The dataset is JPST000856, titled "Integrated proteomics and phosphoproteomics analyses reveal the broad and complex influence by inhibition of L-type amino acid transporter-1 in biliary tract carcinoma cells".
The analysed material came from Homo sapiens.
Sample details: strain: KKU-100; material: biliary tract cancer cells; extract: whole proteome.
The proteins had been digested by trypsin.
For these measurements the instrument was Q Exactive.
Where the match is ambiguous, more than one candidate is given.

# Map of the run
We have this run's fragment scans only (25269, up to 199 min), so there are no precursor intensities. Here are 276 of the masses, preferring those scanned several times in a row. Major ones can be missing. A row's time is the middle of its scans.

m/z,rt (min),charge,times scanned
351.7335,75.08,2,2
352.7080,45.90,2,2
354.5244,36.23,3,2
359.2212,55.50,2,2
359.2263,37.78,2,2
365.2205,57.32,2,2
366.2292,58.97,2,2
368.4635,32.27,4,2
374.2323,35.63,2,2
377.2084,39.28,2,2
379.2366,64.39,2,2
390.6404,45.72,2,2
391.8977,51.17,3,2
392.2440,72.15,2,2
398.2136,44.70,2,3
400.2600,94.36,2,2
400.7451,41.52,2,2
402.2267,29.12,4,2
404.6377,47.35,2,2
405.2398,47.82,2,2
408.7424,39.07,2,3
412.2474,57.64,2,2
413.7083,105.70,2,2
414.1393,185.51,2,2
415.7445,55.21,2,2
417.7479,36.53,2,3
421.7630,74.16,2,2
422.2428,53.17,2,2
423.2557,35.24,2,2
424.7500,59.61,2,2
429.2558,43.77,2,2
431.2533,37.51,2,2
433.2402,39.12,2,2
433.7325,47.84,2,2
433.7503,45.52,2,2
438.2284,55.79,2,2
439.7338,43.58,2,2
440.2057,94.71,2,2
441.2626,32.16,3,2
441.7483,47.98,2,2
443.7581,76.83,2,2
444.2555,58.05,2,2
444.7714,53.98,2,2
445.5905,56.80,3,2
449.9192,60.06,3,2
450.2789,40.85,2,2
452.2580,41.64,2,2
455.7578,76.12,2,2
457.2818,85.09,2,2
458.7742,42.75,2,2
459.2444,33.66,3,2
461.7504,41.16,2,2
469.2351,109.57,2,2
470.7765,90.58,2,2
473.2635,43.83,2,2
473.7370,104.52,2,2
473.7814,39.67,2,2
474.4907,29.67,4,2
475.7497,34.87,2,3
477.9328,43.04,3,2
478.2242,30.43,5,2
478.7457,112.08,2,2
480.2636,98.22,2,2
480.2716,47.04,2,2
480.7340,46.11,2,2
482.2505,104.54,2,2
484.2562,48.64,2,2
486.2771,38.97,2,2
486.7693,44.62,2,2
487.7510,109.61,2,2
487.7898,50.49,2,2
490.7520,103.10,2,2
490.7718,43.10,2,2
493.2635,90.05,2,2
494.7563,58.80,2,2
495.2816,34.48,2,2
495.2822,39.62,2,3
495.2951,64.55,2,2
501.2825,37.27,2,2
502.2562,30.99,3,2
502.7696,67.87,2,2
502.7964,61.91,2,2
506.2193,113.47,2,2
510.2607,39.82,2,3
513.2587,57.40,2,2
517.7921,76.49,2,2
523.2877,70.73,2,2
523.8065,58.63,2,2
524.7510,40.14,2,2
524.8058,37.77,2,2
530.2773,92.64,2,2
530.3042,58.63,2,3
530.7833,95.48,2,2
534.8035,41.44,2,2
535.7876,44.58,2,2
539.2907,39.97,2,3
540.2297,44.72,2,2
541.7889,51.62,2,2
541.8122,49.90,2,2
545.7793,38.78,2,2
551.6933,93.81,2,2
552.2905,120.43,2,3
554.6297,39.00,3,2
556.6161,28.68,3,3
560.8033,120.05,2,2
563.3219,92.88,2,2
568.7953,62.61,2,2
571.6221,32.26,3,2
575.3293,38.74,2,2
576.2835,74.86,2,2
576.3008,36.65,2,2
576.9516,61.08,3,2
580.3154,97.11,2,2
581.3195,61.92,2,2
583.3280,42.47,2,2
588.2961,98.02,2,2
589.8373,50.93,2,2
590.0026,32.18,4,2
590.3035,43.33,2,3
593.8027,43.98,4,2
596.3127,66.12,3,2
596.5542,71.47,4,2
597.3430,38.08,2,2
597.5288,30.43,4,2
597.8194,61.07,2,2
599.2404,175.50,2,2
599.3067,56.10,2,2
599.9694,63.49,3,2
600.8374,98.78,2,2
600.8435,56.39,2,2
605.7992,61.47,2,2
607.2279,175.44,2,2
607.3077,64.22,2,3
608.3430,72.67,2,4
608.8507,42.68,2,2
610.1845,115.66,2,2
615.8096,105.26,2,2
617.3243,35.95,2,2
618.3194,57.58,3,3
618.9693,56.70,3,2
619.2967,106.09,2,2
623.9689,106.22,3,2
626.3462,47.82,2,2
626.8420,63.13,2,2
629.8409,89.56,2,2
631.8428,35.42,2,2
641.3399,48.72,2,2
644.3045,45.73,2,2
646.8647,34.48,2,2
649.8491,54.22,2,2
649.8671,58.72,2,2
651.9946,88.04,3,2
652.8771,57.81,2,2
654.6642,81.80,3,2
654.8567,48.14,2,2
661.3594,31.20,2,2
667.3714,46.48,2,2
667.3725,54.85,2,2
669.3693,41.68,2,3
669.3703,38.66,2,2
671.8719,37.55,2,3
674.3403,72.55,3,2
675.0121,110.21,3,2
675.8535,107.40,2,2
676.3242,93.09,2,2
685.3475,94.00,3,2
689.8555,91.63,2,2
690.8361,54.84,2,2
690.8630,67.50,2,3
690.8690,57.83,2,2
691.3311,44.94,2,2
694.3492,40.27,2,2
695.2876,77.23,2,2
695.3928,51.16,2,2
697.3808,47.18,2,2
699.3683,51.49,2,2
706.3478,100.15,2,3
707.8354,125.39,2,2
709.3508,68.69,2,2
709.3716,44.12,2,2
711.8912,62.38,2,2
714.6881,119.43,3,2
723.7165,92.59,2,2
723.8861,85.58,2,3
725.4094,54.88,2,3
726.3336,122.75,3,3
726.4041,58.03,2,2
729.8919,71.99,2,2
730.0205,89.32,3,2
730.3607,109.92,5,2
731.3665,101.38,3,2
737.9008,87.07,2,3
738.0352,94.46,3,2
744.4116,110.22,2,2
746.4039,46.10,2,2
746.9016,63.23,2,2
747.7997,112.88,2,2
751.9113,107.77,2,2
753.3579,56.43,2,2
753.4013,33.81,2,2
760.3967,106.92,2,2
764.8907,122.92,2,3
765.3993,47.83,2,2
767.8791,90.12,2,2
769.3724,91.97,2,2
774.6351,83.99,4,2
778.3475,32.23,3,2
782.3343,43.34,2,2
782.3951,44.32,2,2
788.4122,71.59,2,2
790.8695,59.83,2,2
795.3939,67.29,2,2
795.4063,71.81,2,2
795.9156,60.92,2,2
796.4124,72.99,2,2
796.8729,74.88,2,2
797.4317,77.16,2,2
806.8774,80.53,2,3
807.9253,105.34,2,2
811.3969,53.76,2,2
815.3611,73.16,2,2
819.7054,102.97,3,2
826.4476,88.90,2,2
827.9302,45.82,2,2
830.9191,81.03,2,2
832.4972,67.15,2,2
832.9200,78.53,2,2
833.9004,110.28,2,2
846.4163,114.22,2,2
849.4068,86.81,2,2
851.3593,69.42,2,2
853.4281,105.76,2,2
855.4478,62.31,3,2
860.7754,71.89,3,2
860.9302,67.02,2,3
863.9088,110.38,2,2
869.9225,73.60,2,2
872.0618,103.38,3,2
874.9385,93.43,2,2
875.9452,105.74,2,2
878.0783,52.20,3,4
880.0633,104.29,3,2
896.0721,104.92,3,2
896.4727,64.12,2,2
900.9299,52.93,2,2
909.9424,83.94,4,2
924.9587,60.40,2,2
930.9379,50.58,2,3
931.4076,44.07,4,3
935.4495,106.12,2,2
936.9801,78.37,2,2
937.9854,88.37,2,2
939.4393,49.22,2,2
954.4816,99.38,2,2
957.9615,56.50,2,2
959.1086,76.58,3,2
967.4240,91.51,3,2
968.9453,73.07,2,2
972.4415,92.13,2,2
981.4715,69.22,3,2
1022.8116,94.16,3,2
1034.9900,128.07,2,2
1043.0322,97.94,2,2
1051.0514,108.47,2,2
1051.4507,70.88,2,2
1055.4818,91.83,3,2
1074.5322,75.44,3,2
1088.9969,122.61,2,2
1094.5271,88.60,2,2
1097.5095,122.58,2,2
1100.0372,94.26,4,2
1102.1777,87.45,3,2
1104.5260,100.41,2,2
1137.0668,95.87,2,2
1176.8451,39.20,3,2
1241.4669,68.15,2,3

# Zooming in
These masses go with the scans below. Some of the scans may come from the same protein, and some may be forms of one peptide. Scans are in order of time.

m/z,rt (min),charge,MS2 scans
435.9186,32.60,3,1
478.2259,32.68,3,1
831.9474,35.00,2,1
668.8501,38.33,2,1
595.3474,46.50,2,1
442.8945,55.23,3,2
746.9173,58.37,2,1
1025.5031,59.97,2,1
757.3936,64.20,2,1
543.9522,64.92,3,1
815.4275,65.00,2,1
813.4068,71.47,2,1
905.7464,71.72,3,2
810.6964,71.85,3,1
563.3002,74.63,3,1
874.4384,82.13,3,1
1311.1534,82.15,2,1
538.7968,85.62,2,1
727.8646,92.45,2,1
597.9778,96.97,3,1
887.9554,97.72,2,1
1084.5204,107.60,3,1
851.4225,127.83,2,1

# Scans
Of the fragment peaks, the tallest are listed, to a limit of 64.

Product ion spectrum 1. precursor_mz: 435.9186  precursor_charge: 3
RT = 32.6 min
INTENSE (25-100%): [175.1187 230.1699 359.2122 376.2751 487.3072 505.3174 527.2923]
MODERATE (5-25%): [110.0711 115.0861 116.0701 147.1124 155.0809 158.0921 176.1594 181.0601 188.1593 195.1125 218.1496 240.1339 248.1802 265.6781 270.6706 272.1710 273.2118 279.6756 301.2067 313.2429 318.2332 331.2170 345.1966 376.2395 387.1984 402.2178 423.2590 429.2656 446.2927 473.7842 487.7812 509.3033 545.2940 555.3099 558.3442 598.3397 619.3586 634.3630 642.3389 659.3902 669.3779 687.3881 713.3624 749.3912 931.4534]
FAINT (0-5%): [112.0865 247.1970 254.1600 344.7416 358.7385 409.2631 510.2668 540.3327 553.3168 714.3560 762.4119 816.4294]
Hits:
1) EK(tmt)AENEK(tmt) (0.95)
Peak labels:
230.1699 tag ion
270.6706 b3-H2O²⁺
279.6756 b3²⁺
376.2751 y1
487.3072 b2
505.3174 y2
540.3327 b3-H2O
558.3442 b3
619.3586 y3
659.3902 a4
669.3779 b4-H2O
687.3881 b4

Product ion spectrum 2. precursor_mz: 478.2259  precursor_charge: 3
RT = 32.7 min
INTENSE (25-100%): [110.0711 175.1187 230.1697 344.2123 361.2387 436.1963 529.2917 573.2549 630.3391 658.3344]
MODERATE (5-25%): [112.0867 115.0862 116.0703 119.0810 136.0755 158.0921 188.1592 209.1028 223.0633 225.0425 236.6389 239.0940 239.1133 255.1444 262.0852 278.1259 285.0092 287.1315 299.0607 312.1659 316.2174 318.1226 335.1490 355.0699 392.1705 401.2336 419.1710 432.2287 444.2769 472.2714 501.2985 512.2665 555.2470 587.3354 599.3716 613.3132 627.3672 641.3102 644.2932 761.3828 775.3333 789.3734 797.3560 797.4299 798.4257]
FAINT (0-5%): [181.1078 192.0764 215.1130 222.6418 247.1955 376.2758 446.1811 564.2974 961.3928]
Hits:
1) (tmt)-NQGEMAHTC(cam)R (0.99)
Peak labels:
110.0711 Imm-H
112.0867 Imm-R-NH3
158.0921 y1-NH3
175.1187 y1
181.1078 internal AH-CO
209.1028 internal AH
230.1697 tag ion
239.1133 internal HT
262.0852 internal TC(cam)
278.1259 y4-H2O²⁺
287.1315 y4²⁺
316.2174 a1
318.1226 y2-NH3
335.1490 y2
344.2123 b1
419.1710 y3-NH3
436.1963 y3
444.2769 a2
472.2714 b2
501.2985 a3
512.2665 b3-NH3
529.2917 b3
555.2470 y4-H2O
573.2549 y4
630.3391 a4
641.3102 b4-NH3
644.2932 y5
658.3344 b4
761.3828 a5
775.3333 y6
789.3734 b5
961.3928 y8

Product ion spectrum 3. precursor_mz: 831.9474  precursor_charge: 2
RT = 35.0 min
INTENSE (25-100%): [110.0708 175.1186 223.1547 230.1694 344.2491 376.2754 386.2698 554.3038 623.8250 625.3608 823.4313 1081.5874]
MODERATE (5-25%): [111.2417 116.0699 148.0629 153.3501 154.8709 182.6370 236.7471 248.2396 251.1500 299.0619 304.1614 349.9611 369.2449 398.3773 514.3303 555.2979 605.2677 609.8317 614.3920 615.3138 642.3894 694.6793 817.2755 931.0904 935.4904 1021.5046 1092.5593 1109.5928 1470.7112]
Hits:
1) (tmt)-RQQPGPSEHIER (0.99)
Peak labels:
110.0708 Imm-H
175.1186 y1
223.1547 internal HI-CO
230.1694 tag ion
251.1500 internal HI
304.1614 y2
386.2698 b1
514.3303 b2
554.3038 y4
555.2979 b8²⁺
605.2677 internal PGPSEH
614.3920 a3
615.3138 b9-NH3²⁺
623.8250 b9²⁺
625.3608 b3-NH3
642.3894 b3
823.4313 parent-NH3²⁺
1021.5046 y9
1081.5874 a8
1092.5593 b8-NH3
1109.5928 b8

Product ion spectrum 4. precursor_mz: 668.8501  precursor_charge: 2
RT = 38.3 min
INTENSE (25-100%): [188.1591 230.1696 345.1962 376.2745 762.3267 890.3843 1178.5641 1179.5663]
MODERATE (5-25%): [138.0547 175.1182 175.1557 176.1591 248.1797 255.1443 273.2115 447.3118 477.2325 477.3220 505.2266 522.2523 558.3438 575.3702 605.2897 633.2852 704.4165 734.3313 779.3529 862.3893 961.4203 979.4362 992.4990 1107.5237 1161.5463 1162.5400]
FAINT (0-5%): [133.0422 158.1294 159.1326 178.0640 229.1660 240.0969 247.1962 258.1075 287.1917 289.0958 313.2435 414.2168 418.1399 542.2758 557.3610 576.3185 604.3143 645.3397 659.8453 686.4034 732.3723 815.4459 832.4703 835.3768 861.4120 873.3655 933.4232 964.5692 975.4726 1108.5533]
Hits:
1) (tmt)-DC(cam)QEQAK(tmt) (0.99)
Peak labels:
133.0422 Imm-C(cam)
230.1696 tag ion
240.0969 internal QE-H2O
258.1075 internal QE
289.0958 internal C(cam)Q
345.1962 b1
376.2745 y1
418.1399 internal C(cam)QE
447.3118 y2
477.2325 a2
505.2266 b2
557.3610 y3-H2O
558.3438 y3-NH3
575.3702 y3
605.2897 a3
633.2852 b3
659.8453 parent-H2O²⁺
686.4034 y4-H2O
704.4165 y4
734.3313 a4
762.3267 b4
815.4459 y5-NH3
832.4703 y5
862.3893 a5
873.3655 b5-NH3
890.3843 b5
933.4232 a6
961.4203 b6
975.4726 y6-NH3
992.4990 y6

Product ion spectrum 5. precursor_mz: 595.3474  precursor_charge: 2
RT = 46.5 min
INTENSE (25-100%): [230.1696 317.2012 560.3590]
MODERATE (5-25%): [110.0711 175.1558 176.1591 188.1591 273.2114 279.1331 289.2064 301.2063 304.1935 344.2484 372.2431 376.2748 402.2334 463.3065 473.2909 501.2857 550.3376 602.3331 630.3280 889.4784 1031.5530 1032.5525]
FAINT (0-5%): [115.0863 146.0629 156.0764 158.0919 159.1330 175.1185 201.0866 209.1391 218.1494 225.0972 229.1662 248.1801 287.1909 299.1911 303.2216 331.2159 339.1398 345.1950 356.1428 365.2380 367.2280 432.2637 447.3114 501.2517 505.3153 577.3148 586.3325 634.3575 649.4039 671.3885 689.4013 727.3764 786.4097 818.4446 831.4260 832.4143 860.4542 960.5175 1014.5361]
Hits:
1) (tmt)-AAEEPSK(tmt) (0.99)
Peak labels:
230.1696 tag ion
273.2114 a1
301.2063 b1
344.2484 a2
356.1428 internal EEP
372.2431 b2
376.2748 y1
463.3065 y2
473.2909 a3
501.2857 b3
560.3590 y3
586.3325 parent-H2O²⁺
602.3331 a4
630.3280 b4
671.3885 y4-H2O
689.4013 y4
727.3764 b5
818.4446 y5
889.4784 y6

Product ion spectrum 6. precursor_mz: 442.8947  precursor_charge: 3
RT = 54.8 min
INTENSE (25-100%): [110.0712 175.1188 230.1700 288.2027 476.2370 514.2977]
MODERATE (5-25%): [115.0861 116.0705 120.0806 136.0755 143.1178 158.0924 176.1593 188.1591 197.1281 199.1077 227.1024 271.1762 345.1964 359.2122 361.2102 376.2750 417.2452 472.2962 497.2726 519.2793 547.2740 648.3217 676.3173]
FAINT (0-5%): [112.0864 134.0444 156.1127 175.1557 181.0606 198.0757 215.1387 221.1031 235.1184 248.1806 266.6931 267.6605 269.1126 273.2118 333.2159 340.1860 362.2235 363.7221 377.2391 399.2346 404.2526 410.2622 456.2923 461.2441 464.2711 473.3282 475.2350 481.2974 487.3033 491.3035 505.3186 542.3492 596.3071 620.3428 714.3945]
Hits:
1) (tmt)-MDAEHPELR (0.99)
Peak labels:
110.0712 Imm-H
112.0864 Imm-R-NH3
158.0924 y1-NH3
175.1188 y1
199.1077 internal PE-CO
227.1024 internal PE
230.1700 tag ion
235.1184 internal HP
271.1762 y2-NH3
288.2027 y2
333.2159 a1
340.1860 internal PEL
361.2102 b1
399.2346 y3-H2O
417.2452 y3
476.2370 b2
497.2726 y4-NH3
514.2977 y4
519.2793 a3
547.2740 b3
648.3217 a4
676.3173 b4

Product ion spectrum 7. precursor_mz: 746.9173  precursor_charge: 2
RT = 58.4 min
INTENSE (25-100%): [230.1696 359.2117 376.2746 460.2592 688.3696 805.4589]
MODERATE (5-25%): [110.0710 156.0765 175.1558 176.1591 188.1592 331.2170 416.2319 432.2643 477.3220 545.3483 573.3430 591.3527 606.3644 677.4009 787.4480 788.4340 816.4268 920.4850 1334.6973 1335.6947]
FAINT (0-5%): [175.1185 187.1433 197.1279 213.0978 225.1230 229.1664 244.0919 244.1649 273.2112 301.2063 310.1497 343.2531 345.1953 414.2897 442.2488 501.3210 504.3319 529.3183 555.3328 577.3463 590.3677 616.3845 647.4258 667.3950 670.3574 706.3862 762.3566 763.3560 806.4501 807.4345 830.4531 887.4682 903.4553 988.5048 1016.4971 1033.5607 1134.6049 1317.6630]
Hits:
1) (tmt)-ETLN(deam)QAETK(tmt) (0.99)
Peak labels:
230.1696 tag ion
244.0919 internal N(deam)Q
331.2170 a1
359.2117 b1
376.2746 y1
432.2643 a2
442.2488 b2-H2O
460.2592 b2
477.3220 y2
545.3483 a3
555.3328 b3-H2O
573.3430 b3
606.3644 y3
670.3574 b4-H2O
677.4009 y4
688.3696 b4
787.4480 y5-H2O
788.4340 y5-NH3
805.4589 y5
816.4268 b5
887.4682 b6
903.4553 y6-NH3
920.4850 y6
988.5048 a7
1016.4971 b7
1033.5607 y7

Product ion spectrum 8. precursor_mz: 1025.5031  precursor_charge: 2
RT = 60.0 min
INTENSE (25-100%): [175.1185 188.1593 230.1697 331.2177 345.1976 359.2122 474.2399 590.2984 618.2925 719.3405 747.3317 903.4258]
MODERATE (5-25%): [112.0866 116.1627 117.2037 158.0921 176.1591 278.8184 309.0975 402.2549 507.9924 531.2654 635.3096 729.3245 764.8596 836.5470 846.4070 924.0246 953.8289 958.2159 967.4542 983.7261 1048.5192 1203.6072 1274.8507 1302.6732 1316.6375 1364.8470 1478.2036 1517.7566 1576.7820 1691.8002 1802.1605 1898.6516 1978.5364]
Hits:
1) (tmt)-EDGSEVGVGGAQVTGSNTR as its M+1 isotope (0.90)
Peak labels:
112.0866 Imm-R-NH3
158.0921 y1-NH3
175.1185 y1
230.1697 tag ion
331.2177 a1
359.2122 b1
474.2399 b2
531.2654 b3
590.2984 a4
618.2925 b4
635.3096 y6
719.3405 a5
729.3245 b5-H2O
747.3317 b5
846.4070 b6
903.4258 b7
1203.6072 y13
1302.6732 y14

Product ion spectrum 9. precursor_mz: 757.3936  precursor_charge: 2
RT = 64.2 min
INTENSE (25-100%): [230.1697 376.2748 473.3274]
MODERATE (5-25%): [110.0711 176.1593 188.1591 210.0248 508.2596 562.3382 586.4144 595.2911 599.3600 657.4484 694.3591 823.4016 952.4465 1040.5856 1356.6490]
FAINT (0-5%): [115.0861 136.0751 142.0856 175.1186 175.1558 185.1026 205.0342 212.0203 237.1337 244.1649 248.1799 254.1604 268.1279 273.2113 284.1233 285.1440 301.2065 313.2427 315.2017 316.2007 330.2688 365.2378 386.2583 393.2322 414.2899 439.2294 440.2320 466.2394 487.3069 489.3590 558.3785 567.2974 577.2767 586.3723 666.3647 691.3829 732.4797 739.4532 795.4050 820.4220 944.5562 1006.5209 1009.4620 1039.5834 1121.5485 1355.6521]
Hits:
1) (tmt)-YDSVEEGEK(tmt) (0.99)
Peak labels:
136.0751 Imm-Y
230.1697 tag ion
365.2378 a1
376.2748 y1
393.2322 b1
487.3069 y2-H2O
508.2596 b2
562.3382 y3
567.2974 a3
577.2767 b3-H2O
595.2911 b3
666.3647 a4
691.3829 y4
694.3591 b4
795.4050 a5
820.4220 y5
823.4016 b5
952.4465 b6
1006.5209 y7
1009.4620 b7
1121.5485 y8

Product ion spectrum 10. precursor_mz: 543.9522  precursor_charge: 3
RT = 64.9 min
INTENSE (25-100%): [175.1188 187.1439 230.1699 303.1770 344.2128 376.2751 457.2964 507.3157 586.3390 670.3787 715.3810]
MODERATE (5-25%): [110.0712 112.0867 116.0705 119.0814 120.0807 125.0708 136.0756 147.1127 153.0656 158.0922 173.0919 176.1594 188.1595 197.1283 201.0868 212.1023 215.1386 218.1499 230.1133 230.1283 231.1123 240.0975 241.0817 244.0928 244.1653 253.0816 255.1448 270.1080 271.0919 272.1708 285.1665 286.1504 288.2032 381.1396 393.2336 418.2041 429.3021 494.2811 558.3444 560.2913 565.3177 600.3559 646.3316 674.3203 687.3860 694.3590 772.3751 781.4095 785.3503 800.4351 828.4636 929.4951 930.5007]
Hits:
1) (tmt)-NIEELQQQN(deam)QR (0.99)
Peak labels:
112.0867 Imm-R-NH3
158.0922 y1-NH3
175.1188 y1
230.1699 tag ion
244.0928 internal QN(deam)
285.1665 y2-H2O
286.1504 y2-NH3
303.1770 y2
344.2128 b1
418.2041 y3
429.3021 a2
457.2964 b2
558.3444 a3
586.3390 b3
674.3203 y5
687.3860 a4
715.3810 b4
785.3503 y6-NH3
828.4636 b5

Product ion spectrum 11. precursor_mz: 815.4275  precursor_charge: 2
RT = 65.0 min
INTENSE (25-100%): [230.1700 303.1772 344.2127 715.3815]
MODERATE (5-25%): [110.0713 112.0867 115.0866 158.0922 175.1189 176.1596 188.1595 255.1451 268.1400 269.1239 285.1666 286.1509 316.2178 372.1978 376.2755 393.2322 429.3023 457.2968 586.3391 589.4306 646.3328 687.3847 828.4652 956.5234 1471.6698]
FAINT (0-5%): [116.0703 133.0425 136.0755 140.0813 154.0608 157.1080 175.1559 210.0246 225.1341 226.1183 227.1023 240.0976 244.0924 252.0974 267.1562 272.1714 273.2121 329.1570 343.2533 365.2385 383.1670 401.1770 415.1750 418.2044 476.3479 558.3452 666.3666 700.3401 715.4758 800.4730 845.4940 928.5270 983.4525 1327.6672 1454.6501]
Same neutral mass as scan 10, in a different charge state and at about the same time. The peaks in common include scan 10's b1, b2, b3, b4, b5, y1, y2 and y3.
Hits:
1) (tmt)-NIEELQQQN(deam)QR (0.90)
Peak labels:
112.0867 Imm-R-NH3
157.1080 y1-H2O
158.0922 y1-NH3
175.1189 y1
230.1700 tag ion
244.0924 internal QN(deam)
285.1666 y2-H2O
286.1509 y2-NH3
303.1772 y2
316.2178 a1
344.2127 b1
401.1770 y3-NH3
418.2044 y3
429.3023 a2
457.2968 b2
558.3452 a3
586.3391 b3
687.3847 a4
715.3815 b4
800.4730 a5
828.4652 b5
928.5270 a6
956.5234 b6
1327.6672 b9

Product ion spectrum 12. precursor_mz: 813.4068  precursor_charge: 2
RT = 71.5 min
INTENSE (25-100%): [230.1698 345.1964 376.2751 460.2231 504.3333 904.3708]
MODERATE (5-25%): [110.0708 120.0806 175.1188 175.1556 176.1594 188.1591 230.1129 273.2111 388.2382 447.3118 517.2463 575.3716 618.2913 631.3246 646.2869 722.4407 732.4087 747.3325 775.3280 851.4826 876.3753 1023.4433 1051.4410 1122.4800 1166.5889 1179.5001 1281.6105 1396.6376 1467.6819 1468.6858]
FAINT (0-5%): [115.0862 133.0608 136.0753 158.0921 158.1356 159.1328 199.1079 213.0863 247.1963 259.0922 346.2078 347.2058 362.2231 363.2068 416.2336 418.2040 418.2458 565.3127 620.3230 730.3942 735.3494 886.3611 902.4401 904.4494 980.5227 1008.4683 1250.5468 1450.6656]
Hits:
1) (tmt)-DDGEEEFAGAK(tmt) (0.99)
Peak labels:
120.0806 Imm-F
230.1698 tag ion
259.0922 internal EE
345.1964 b1
376.2751 y1
447.3118 y2
460.2231 b2
504.3333 y3
517.2463 b3
575.3716 y4
618.2913 a4
646.2869 b4
722.4407 y5
747.3325 a5
775.3280 b5
851.4826 y6
876.3753 a6
886.3611 b6-H2O
904.3708 b6
980.5227 y7
1023.4433 a7
1051.4410 b7
1122.4800 b8
1166.5889 y9
1179.5001 b9
1250.5468 b10
1281.6105 y10

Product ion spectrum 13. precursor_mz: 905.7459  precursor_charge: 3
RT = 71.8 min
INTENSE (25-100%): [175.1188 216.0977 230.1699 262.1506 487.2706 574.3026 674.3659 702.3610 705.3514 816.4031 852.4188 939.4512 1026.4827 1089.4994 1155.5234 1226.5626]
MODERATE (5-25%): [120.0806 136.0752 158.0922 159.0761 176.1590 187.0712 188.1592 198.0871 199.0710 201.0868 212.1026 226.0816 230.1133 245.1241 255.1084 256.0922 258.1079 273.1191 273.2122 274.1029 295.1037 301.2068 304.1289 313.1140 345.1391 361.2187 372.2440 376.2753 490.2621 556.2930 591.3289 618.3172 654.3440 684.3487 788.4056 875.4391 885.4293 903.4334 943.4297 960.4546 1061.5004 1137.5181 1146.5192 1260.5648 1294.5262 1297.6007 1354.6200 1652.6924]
Hits:
1) (tmt)-AADSQNSGEGNTGAAESSFSQEVSR (0.99)
Peak labels:
120.0806 Imm-F
158.0922 y1-NH3
159.0761 internal TG
175.1188 y1
187.0712 internal AD
198.0871 internal SQ-H2O
201.0868 internal AE
212.1026 internal TGA-H2O
216.0977 internal SQ
230.1133 internal TGA
230.1699 tag ion
245.1241 y2-NH3
255.1084 internal GNT-H2O
256.0922 internal ADS-H2O
258.1079 internal QE
262.1506 y2
273.1191 internal GNT
273.2122 a1
274.1029 internal ADS
301.2068 b1
345.1391 internal SQE
361.2187 y3
372.2440 b2
487.2706 b3
490.2621 y4
556.2930 b4-H2O
574.3026 b4
618.3172 y5
674.3659 a5
684.3487 b5-H2O
702.3610 b5
705.3514 y6
788.4056 a6
816.4031 b6
852.4188 y7
875.4391 a7
885.4293 b7-H2O
903.4334 b7
939.4512 y8
943.4297 b8-NH3
960.4546 b8
1026.4827 y9
1061.5004 a9
1089.4994 b9
1137.5181 y10-H2O
1146.5192 b10
1155.5234 y10
1226.5626 y11
1260.5648 b11
1297.6007 y12
1354.6200 y13

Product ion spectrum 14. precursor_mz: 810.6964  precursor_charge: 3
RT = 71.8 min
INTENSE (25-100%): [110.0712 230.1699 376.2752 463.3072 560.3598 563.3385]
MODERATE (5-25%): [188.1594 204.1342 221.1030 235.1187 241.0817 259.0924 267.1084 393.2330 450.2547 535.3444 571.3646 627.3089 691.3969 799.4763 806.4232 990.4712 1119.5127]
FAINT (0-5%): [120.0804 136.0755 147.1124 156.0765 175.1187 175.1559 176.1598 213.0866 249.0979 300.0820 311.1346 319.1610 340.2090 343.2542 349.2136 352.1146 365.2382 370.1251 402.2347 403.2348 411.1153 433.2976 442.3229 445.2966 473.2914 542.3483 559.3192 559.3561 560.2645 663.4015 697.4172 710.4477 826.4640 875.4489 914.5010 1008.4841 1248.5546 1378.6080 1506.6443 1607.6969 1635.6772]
Hits:
1) (tmt)-YGLQDS(ph)DEEEEEHPSK(tmt) (0.99)
Peak labels:
110.0712 Imm-H
136.0755 Imm-Y
230.1699 tag ion
235.1187 internal HP
241.0817 internal EE-H2O
249.0979 internal EH-H2O
259.0924 internal EE
267.1084 internal EH
340.2090 y4-H2O²⁺
349.2136 y4²⁺
365.2382 a1
376.2752 y1
393.2330 b1
445.2966 y2-H2O
450.2547 b2
463.3072 y2
535.3444 a3
542.3483 y3-H2O
560.3598 y3
563.3385 b3
663.4015 a4
691.3969 b4
697.4172 y4
806.4232 b5
826.4640 y5
875.4489 b6-H3PO4
990.4712 b7-H3PO4
1119.5127 b8-H3PO4
1248.5546 b9-H3PO4
1506.6443 b11-H3PO4
1635.6772 b12-H3PO4

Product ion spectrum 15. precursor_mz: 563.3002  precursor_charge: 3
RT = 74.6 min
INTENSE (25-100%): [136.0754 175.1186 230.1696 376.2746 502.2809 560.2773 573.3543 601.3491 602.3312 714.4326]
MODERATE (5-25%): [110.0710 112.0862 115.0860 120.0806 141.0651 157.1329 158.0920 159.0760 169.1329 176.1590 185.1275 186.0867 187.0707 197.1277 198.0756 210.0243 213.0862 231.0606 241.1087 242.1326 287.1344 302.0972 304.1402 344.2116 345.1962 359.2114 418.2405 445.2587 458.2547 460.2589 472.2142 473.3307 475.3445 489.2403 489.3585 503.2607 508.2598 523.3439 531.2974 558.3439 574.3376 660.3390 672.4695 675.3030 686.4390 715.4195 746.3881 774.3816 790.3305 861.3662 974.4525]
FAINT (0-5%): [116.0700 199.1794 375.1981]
Hits:
1) (tmt)-NTGVILAN(deam)DANAER (0.99)
Peak labels:
112.0862 Imm-R-NH3
141.0651 internal TG-H2O
157.1329 internal LA-CO
158.0920 y1-NH3
159.0760 internal TG
175.1186 y1
185.1275 internal LA
186.0867 internal AN
187.0707 internal AN(deam)
230.1696 tag ion
231.0606 internal N(deam)D
287.1344 y2-NH3
302.0972 internal AN(deam)D
344.2116 b1
375.1981 y3
445.2587 b2
472.2142 y4-NH3
489.2403 y4
502.2809 b3
560.2773 y5
573.3543 a4
601.3491 b4
675.3030 y6
686.4390 a5
714.4326 b5
790.3305 y7
861.3662 y8
974.4525 y9

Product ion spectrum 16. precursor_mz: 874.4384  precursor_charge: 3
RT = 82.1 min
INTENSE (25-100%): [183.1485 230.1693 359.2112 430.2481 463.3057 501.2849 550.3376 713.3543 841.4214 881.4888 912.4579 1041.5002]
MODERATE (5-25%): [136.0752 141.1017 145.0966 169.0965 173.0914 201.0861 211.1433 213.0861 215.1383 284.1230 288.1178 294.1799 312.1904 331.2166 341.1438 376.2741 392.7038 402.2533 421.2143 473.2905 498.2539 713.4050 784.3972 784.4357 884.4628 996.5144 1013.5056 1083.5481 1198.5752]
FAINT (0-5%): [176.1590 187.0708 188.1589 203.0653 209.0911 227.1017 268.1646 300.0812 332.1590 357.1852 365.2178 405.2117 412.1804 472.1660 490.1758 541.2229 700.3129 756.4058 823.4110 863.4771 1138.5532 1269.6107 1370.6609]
Hits:
1) (tmt)-EAAPDAGAEPITADSDPAYSSK(tmt) (0.99)
Peak labels:
136.0752 Imm-Y
141.1017 internal AP-CO
145.0966 internal TA-CO
169.0965 internal AP
173.0914 internal TA
183.1485 internal PI-CO
187.0708 internal DA
201.0861 internal AE
203.0653 internal DS
209.0911 internal EP-H2O
211.1433 internal PI
213.0861 internal PD
215.1383 internal IT
227.1017 internal EP
230.1693 tag ion
284.1230 internal APD
288.1178 internal TAD
294.1799 internal PIT-H2O
312.1904 internal PIT
331.2166 a1
332.1590 internal PAY
341.1438 internal PDAG
359.2112 b1
376.2741 y1
402.2533 a2
412.1804 internal PDAGA
430.2481 b2
463.3057 y2
473.2905 a3
498.2539 internal PITAD
501.2849 b3
541.2229 internal PDAGAE
550.3376 y3
713.4050 y4
756.4058 a6
784.3972 b6
784.4357 y5
823.4110 b7-H2O
841.4214 b7
863.4771 y6-H2O
881.4888 y6
884.4628 a8
912.4579 b8
996.5144 y7
1013.5056 a9
1041.5002 b9
1083.5481 y8
1138.5532 b10
1198.5752 y9
1269.6107 y10
1370.6609 y11

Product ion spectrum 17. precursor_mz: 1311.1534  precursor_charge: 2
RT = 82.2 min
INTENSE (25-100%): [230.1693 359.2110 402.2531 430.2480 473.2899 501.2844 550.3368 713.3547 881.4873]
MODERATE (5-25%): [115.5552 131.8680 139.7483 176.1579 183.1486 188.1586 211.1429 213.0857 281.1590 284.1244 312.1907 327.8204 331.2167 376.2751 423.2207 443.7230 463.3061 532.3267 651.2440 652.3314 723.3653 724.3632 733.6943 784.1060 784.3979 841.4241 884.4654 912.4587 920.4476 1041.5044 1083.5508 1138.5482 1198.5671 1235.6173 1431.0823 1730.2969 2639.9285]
The same neutral mass as scan 16, in a different charge state and at about the same time. Shared peaks include that scan's b9, b10, y1, y2, y3, y6, y8 and y9.
Hits:
1) (tmt)-EAAPDAGAEPITADSDPAYSSK(tmt) (0.99)
Peak labels:
183.1486 internal PI-CO
211.1429 internal PI
213.0857 internal PD
230.1693 tag ion
284.1244 internal APD
312.1907 internal PIT
331.2167 a1
359.2110 b1
376.2751 y1
402.2531 a2
430.2480 b2
463.3061 y2
473.2899 a3
501.2844 b3
532.3267 y3-H2O
550.3368 y3
713.3547 b5
784.3979 b6
841.4241 b7
881.4873 y6
884.4654 a8
912.4587 b8
1041.5044 b9
1083.5508 y8
1138.5482 b10
1198.5671 y9

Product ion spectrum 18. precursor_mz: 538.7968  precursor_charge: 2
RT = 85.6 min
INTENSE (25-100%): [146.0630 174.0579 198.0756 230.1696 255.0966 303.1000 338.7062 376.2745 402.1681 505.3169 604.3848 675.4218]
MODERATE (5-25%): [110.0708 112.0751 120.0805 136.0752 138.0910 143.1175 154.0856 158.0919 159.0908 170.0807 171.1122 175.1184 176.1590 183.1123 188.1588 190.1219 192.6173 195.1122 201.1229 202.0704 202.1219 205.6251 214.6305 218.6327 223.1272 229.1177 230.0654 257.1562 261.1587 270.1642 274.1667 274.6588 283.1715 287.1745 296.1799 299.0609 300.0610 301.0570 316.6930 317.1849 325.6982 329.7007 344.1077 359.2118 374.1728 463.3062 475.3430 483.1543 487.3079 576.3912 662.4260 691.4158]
Hits:
1) (ac)-MEVAVEK(tmt) (0.99)
Peak labels:
143.1175 internal VA-CO
146.0630 a1
171.1122 internal VA
174.0579 b1
201.1229 internal EV-CO
229.1177 internal EV
230.1696 tag ion
303.1000 b2
329.7007 y4-NH3²⁺
374.1728 a3
376.2745 y1
402.1681 b3
487.3079 y2-H2O
505.3169 y2
604.3848 y3
675.4218 y4

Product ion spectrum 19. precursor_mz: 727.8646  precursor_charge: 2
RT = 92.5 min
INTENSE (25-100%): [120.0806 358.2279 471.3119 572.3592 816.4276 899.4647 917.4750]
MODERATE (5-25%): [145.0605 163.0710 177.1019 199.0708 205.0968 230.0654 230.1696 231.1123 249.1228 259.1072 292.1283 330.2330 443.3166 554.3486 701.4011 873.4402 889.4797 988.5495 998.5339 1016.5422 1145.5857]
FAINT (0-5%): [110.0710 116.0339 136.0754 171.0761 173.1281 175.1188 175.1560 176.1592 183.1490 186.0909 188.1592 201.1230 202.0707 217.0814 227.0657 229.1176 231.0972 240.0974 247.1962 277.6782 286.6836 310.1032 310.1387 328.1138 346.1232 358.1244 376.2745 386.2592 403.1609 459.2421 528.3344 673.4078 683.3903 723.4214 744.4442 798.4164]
Hits:
1) (tmt)-QITEDTVEFGS (0.99)
Peak labels:
120.0806 Imm-F
145.0605 y2-H2O
163.0710 y2
173.1281 internal TV-CO
177.1019 internal FG-CO
199.0708 internal DT-H2O
201.1230 internal TV
205.0968 internal FG
217.0814 internal DT
229.1176 internal VE
230.1696 tag ion
231.0972 internal TE
292.1283 y3-H2O
310.1387 y3
328.1138 internal TED-H2O
330.2330 a1
346.1232 internal TED
358.2279 b1
443.3166 a2
471.3119 b2
554.3486 b3-H2O
572.3592 b3
673.4078 a4
683.3903 b4-H2O
701.4011 b4
798.4164 b5-H2O
816.4276 b5
889.4797 a6
899.4647 b6-H2O
917.4750 b6
988.5495 a7
998.5339 b7-H2O
1016.5422 b7
1145.5857 b8

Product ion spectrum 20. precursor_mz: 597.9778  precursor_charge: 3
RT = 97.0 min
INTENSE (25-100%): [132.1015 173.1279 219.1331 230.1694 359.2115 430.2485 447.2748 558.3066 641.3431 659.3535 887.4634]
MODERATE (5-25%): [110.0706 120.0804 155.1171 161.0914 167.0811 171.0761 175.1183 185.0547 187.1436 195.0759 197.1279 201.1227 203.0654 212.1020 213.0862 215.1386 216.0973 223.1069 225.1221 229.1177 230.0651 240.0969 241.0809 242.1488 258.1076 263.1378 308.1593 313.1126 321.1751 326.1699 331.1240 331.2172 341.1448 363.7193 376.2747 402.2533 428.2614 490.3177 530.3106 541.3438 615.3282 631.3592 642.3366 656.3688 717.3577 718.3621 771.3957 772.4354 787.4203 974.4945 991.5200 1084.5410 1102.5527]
Hits:
1) (tmt)-EAQTLDSQIQETSI (0.99)
Peak labels:
132.1015 y1
185.0547 internal DS-H2O
187.1436 internal TL-CO
197.1279 internal TL-H2O
201.1227 y2-H2O
203.0654 internal DS
215.1386 internal TL
216.0973 internal SQ
219.1331 y2
229.1177 internal LD
230.1694 tag ion
240.0969 internal QE-H2O
242.1488 internal QI
258.1076 internal QE
313.1126 internal DSQ-H2O
331.1240 internal DSQ
331.2172 a1
359.2115 b1
402.2533 a2
430.2485 b2
530.3106 a3
558.3066 b3
631.3592 a4
641.3431 b4-H2O
659.3535 b4
772.4354 b5
887.4634 b6
974.4945 b7
1084.5410 b8-H2O
1102.5527 b8

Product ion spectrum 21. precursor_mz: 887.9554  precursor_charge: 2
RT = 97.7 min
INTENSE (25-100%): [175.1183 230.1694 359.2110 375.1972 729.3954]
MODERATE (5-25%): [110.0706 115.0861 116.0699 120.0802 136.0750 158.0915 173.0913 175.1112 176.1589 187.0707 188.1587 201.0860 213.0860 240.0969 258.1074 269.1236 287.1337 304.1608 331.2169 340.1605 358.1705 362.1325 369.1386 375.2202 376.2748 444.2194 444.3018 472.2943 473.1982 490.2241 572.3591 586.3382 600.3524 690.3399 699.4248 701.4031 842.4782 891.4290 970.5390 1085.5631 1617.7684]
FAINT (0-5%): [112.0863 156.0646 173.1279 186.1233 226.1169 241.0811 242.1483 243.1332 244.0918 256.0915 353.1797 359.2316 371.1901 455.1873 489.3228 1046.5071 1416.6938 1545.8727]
Hits:
1) (tmt)-ELQELQDSLN(deam)AER (0.99)
Peak labels:
112.0863 Imm-R-NH3
158.0915 y1-NH3
173.0913 internal AE-CO
175.1183 y1
187.0707 internal N(deam)A
201.0860 internal AE
230.1694 tag ion
240.0969 internal QE-H2O
242.1483 internal LQ
243.1332 internal EL
244.0918 internal QD
258.1074 internal QE
287.1337 y2-NH3
304.1608 y2
331.2169 a1
353.1797 internal LQE-H2O
358.1705 y3-NH3
359.2110 b1
371.1901 internal LQE
375.1972 y3
444.3018 a2
472.2943 b2
473.1982 y4-NH3
490.2241 y4
572.3591 a3
600.3524 b3
690.3399 y6
701.4031 a4
729.3954 b4
842.4782 b5
970.5390 b6
1046.5071 y9
1085.5631 b7
1416.6938 y12

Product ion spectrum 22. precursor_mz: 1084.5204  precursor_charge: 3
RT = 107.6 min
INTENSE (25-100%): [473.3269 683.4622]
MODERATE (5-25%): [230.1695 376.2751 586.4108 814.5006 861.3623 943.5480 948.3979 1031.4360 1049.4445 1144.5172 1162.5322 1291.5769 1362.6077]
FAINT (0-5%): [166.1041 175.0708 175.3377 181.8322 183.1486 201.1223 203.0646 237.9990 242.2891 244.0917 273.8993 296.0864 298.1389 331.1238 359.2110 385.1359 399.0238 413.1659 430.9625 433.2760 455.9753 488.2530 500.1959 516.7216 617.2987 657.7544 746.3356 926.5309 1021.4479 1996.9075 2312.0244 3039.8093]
Hits:
1) (tmt)-EEEEDSTIEASDQVSDDTVEMPLPK(tmt) (0.99)
Peak labels:
175.0708 internal DS-CO
201.1223 internal TV
203.0646 internal DS
230.1695 tag ion
244.0917 internal DQ
331.1238 internal SDQ
359.2110 b1
376.2751 y1
473.3269 y2
488.2530 b2
586.4108 y3
617.2987 b3
683.4622 y4
746.3356 b4
814.5006 y5
861.3623 b5
926.5309 y6-NH3
943.5480 y6
948.3979 b6
1021.4479 a7
1031.4360 b7-H2O
1049.4445 b7
1144.5172 b8-H2O
1162.5322 b8
1291.5769 b9
1362.6077 b10

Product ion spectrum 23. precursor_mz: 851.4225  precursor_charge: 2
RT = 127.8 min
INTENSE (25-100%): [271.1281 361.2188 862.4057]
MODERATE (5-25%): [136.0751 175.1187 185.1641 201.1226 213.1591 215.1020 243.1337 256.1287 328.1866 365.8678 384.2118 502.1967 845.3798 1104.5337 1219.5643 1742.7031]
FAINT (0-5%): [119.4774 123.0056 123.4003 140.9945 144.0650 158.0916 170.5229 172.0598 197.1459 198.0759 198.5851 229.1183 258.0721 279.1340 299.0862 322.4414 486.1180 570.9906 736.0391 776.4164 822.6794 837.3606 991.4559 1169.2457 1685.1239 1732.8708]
Hits: not identified

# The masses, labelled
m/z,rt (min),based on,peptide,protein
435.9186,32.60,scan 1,EK(tmt)AENEK(tmt),TPR
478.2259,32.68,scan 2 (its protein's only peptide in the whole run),(tmt)-NQGEMAHTC(cam)R,OSBP2 (rests on one peptide)
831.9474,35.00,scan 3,(tmt)-RQQPGPSEHIER,VASP
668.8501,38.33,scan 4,(tmt)-DC(cam)QEQAK(tmt),TPR
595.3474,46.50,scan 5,(tmt)-AAEEPSK(tmt),MARCKS
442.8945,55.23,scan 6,(tmt)-MDAEHPELR,SCRN1
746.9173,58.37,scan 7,(tmt)-ETLN(deam)QAETK(tmt),TPR
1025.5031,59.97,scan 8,(tmt)-EDGSEVGVGGAQVTGSNTR as its M+1 isotope,CUL3
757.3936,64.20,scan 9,(tmt)-YDSVEEGEK(tmt),HSD17B4
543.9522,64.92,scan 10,(tmt)-NIEELQQQN(deam)QR,TPR
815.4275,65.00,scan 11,(tmt)-NIEELQQQN(deam)QR,TPR
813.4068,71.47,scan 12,(tmt)-DDGEEEFAGAK(tmt),CCAR2
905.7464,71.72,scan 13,(tmt)-AADSQNSGEGNTGAAESSFSQEVSR,TPR
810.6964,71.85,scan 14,(tmt)-YGLQDS(ph)DEEEEEHPSK(tmt),NUP98
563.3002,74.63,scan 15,(tmt)-NTGVILAN(deam)DANAER,NOP2
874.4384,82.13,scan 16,(tmt)-EAAPDAGAEPITADSDPAYSSK(tmt),CCAR2
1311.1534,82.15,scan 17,(tmt)-EAAPDAGAEPITADSDPAYSSK(tmt),CCAR2
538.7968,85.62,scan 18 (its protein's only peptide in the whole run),(ac)-MEVAVEK(tmt),TRIM24 (rests on one peptide)
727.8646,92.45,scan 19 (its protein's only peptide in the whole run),(tmt)-QITEDTVEFGS,ABCD3 (rests on one peptide)
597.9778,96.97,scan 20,(tmt)-EAQTLDSQIQETSI,MAP4
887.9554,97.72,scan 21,(tmt)-ELQELQDSLN(deam)AER,TPR
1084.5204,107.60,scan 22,(tmt)-EEEEDSTIEASDQVSDDTVEMPLPK(tmt),TPR
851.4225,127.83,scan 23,no label,-

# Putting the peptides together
- Scans 1, 4, 7, 10, 11, 13, 21 and 22: 7 peptides of Nucleoprotein TPR (TPR, P12270). These scans cover residues 542-552, 685-691, 1067-1073, 1234-1246, 1481-1489, 1833-1857 and 2031-2055 of its 2363 residues.
- Scans 12, 16 and 17: 2 peptides of Cell cycle and apoptosis regulator protein 2 (CCAR2, Q8N163). These scans cover residues 288-309 and 657-667 of its 923 residues.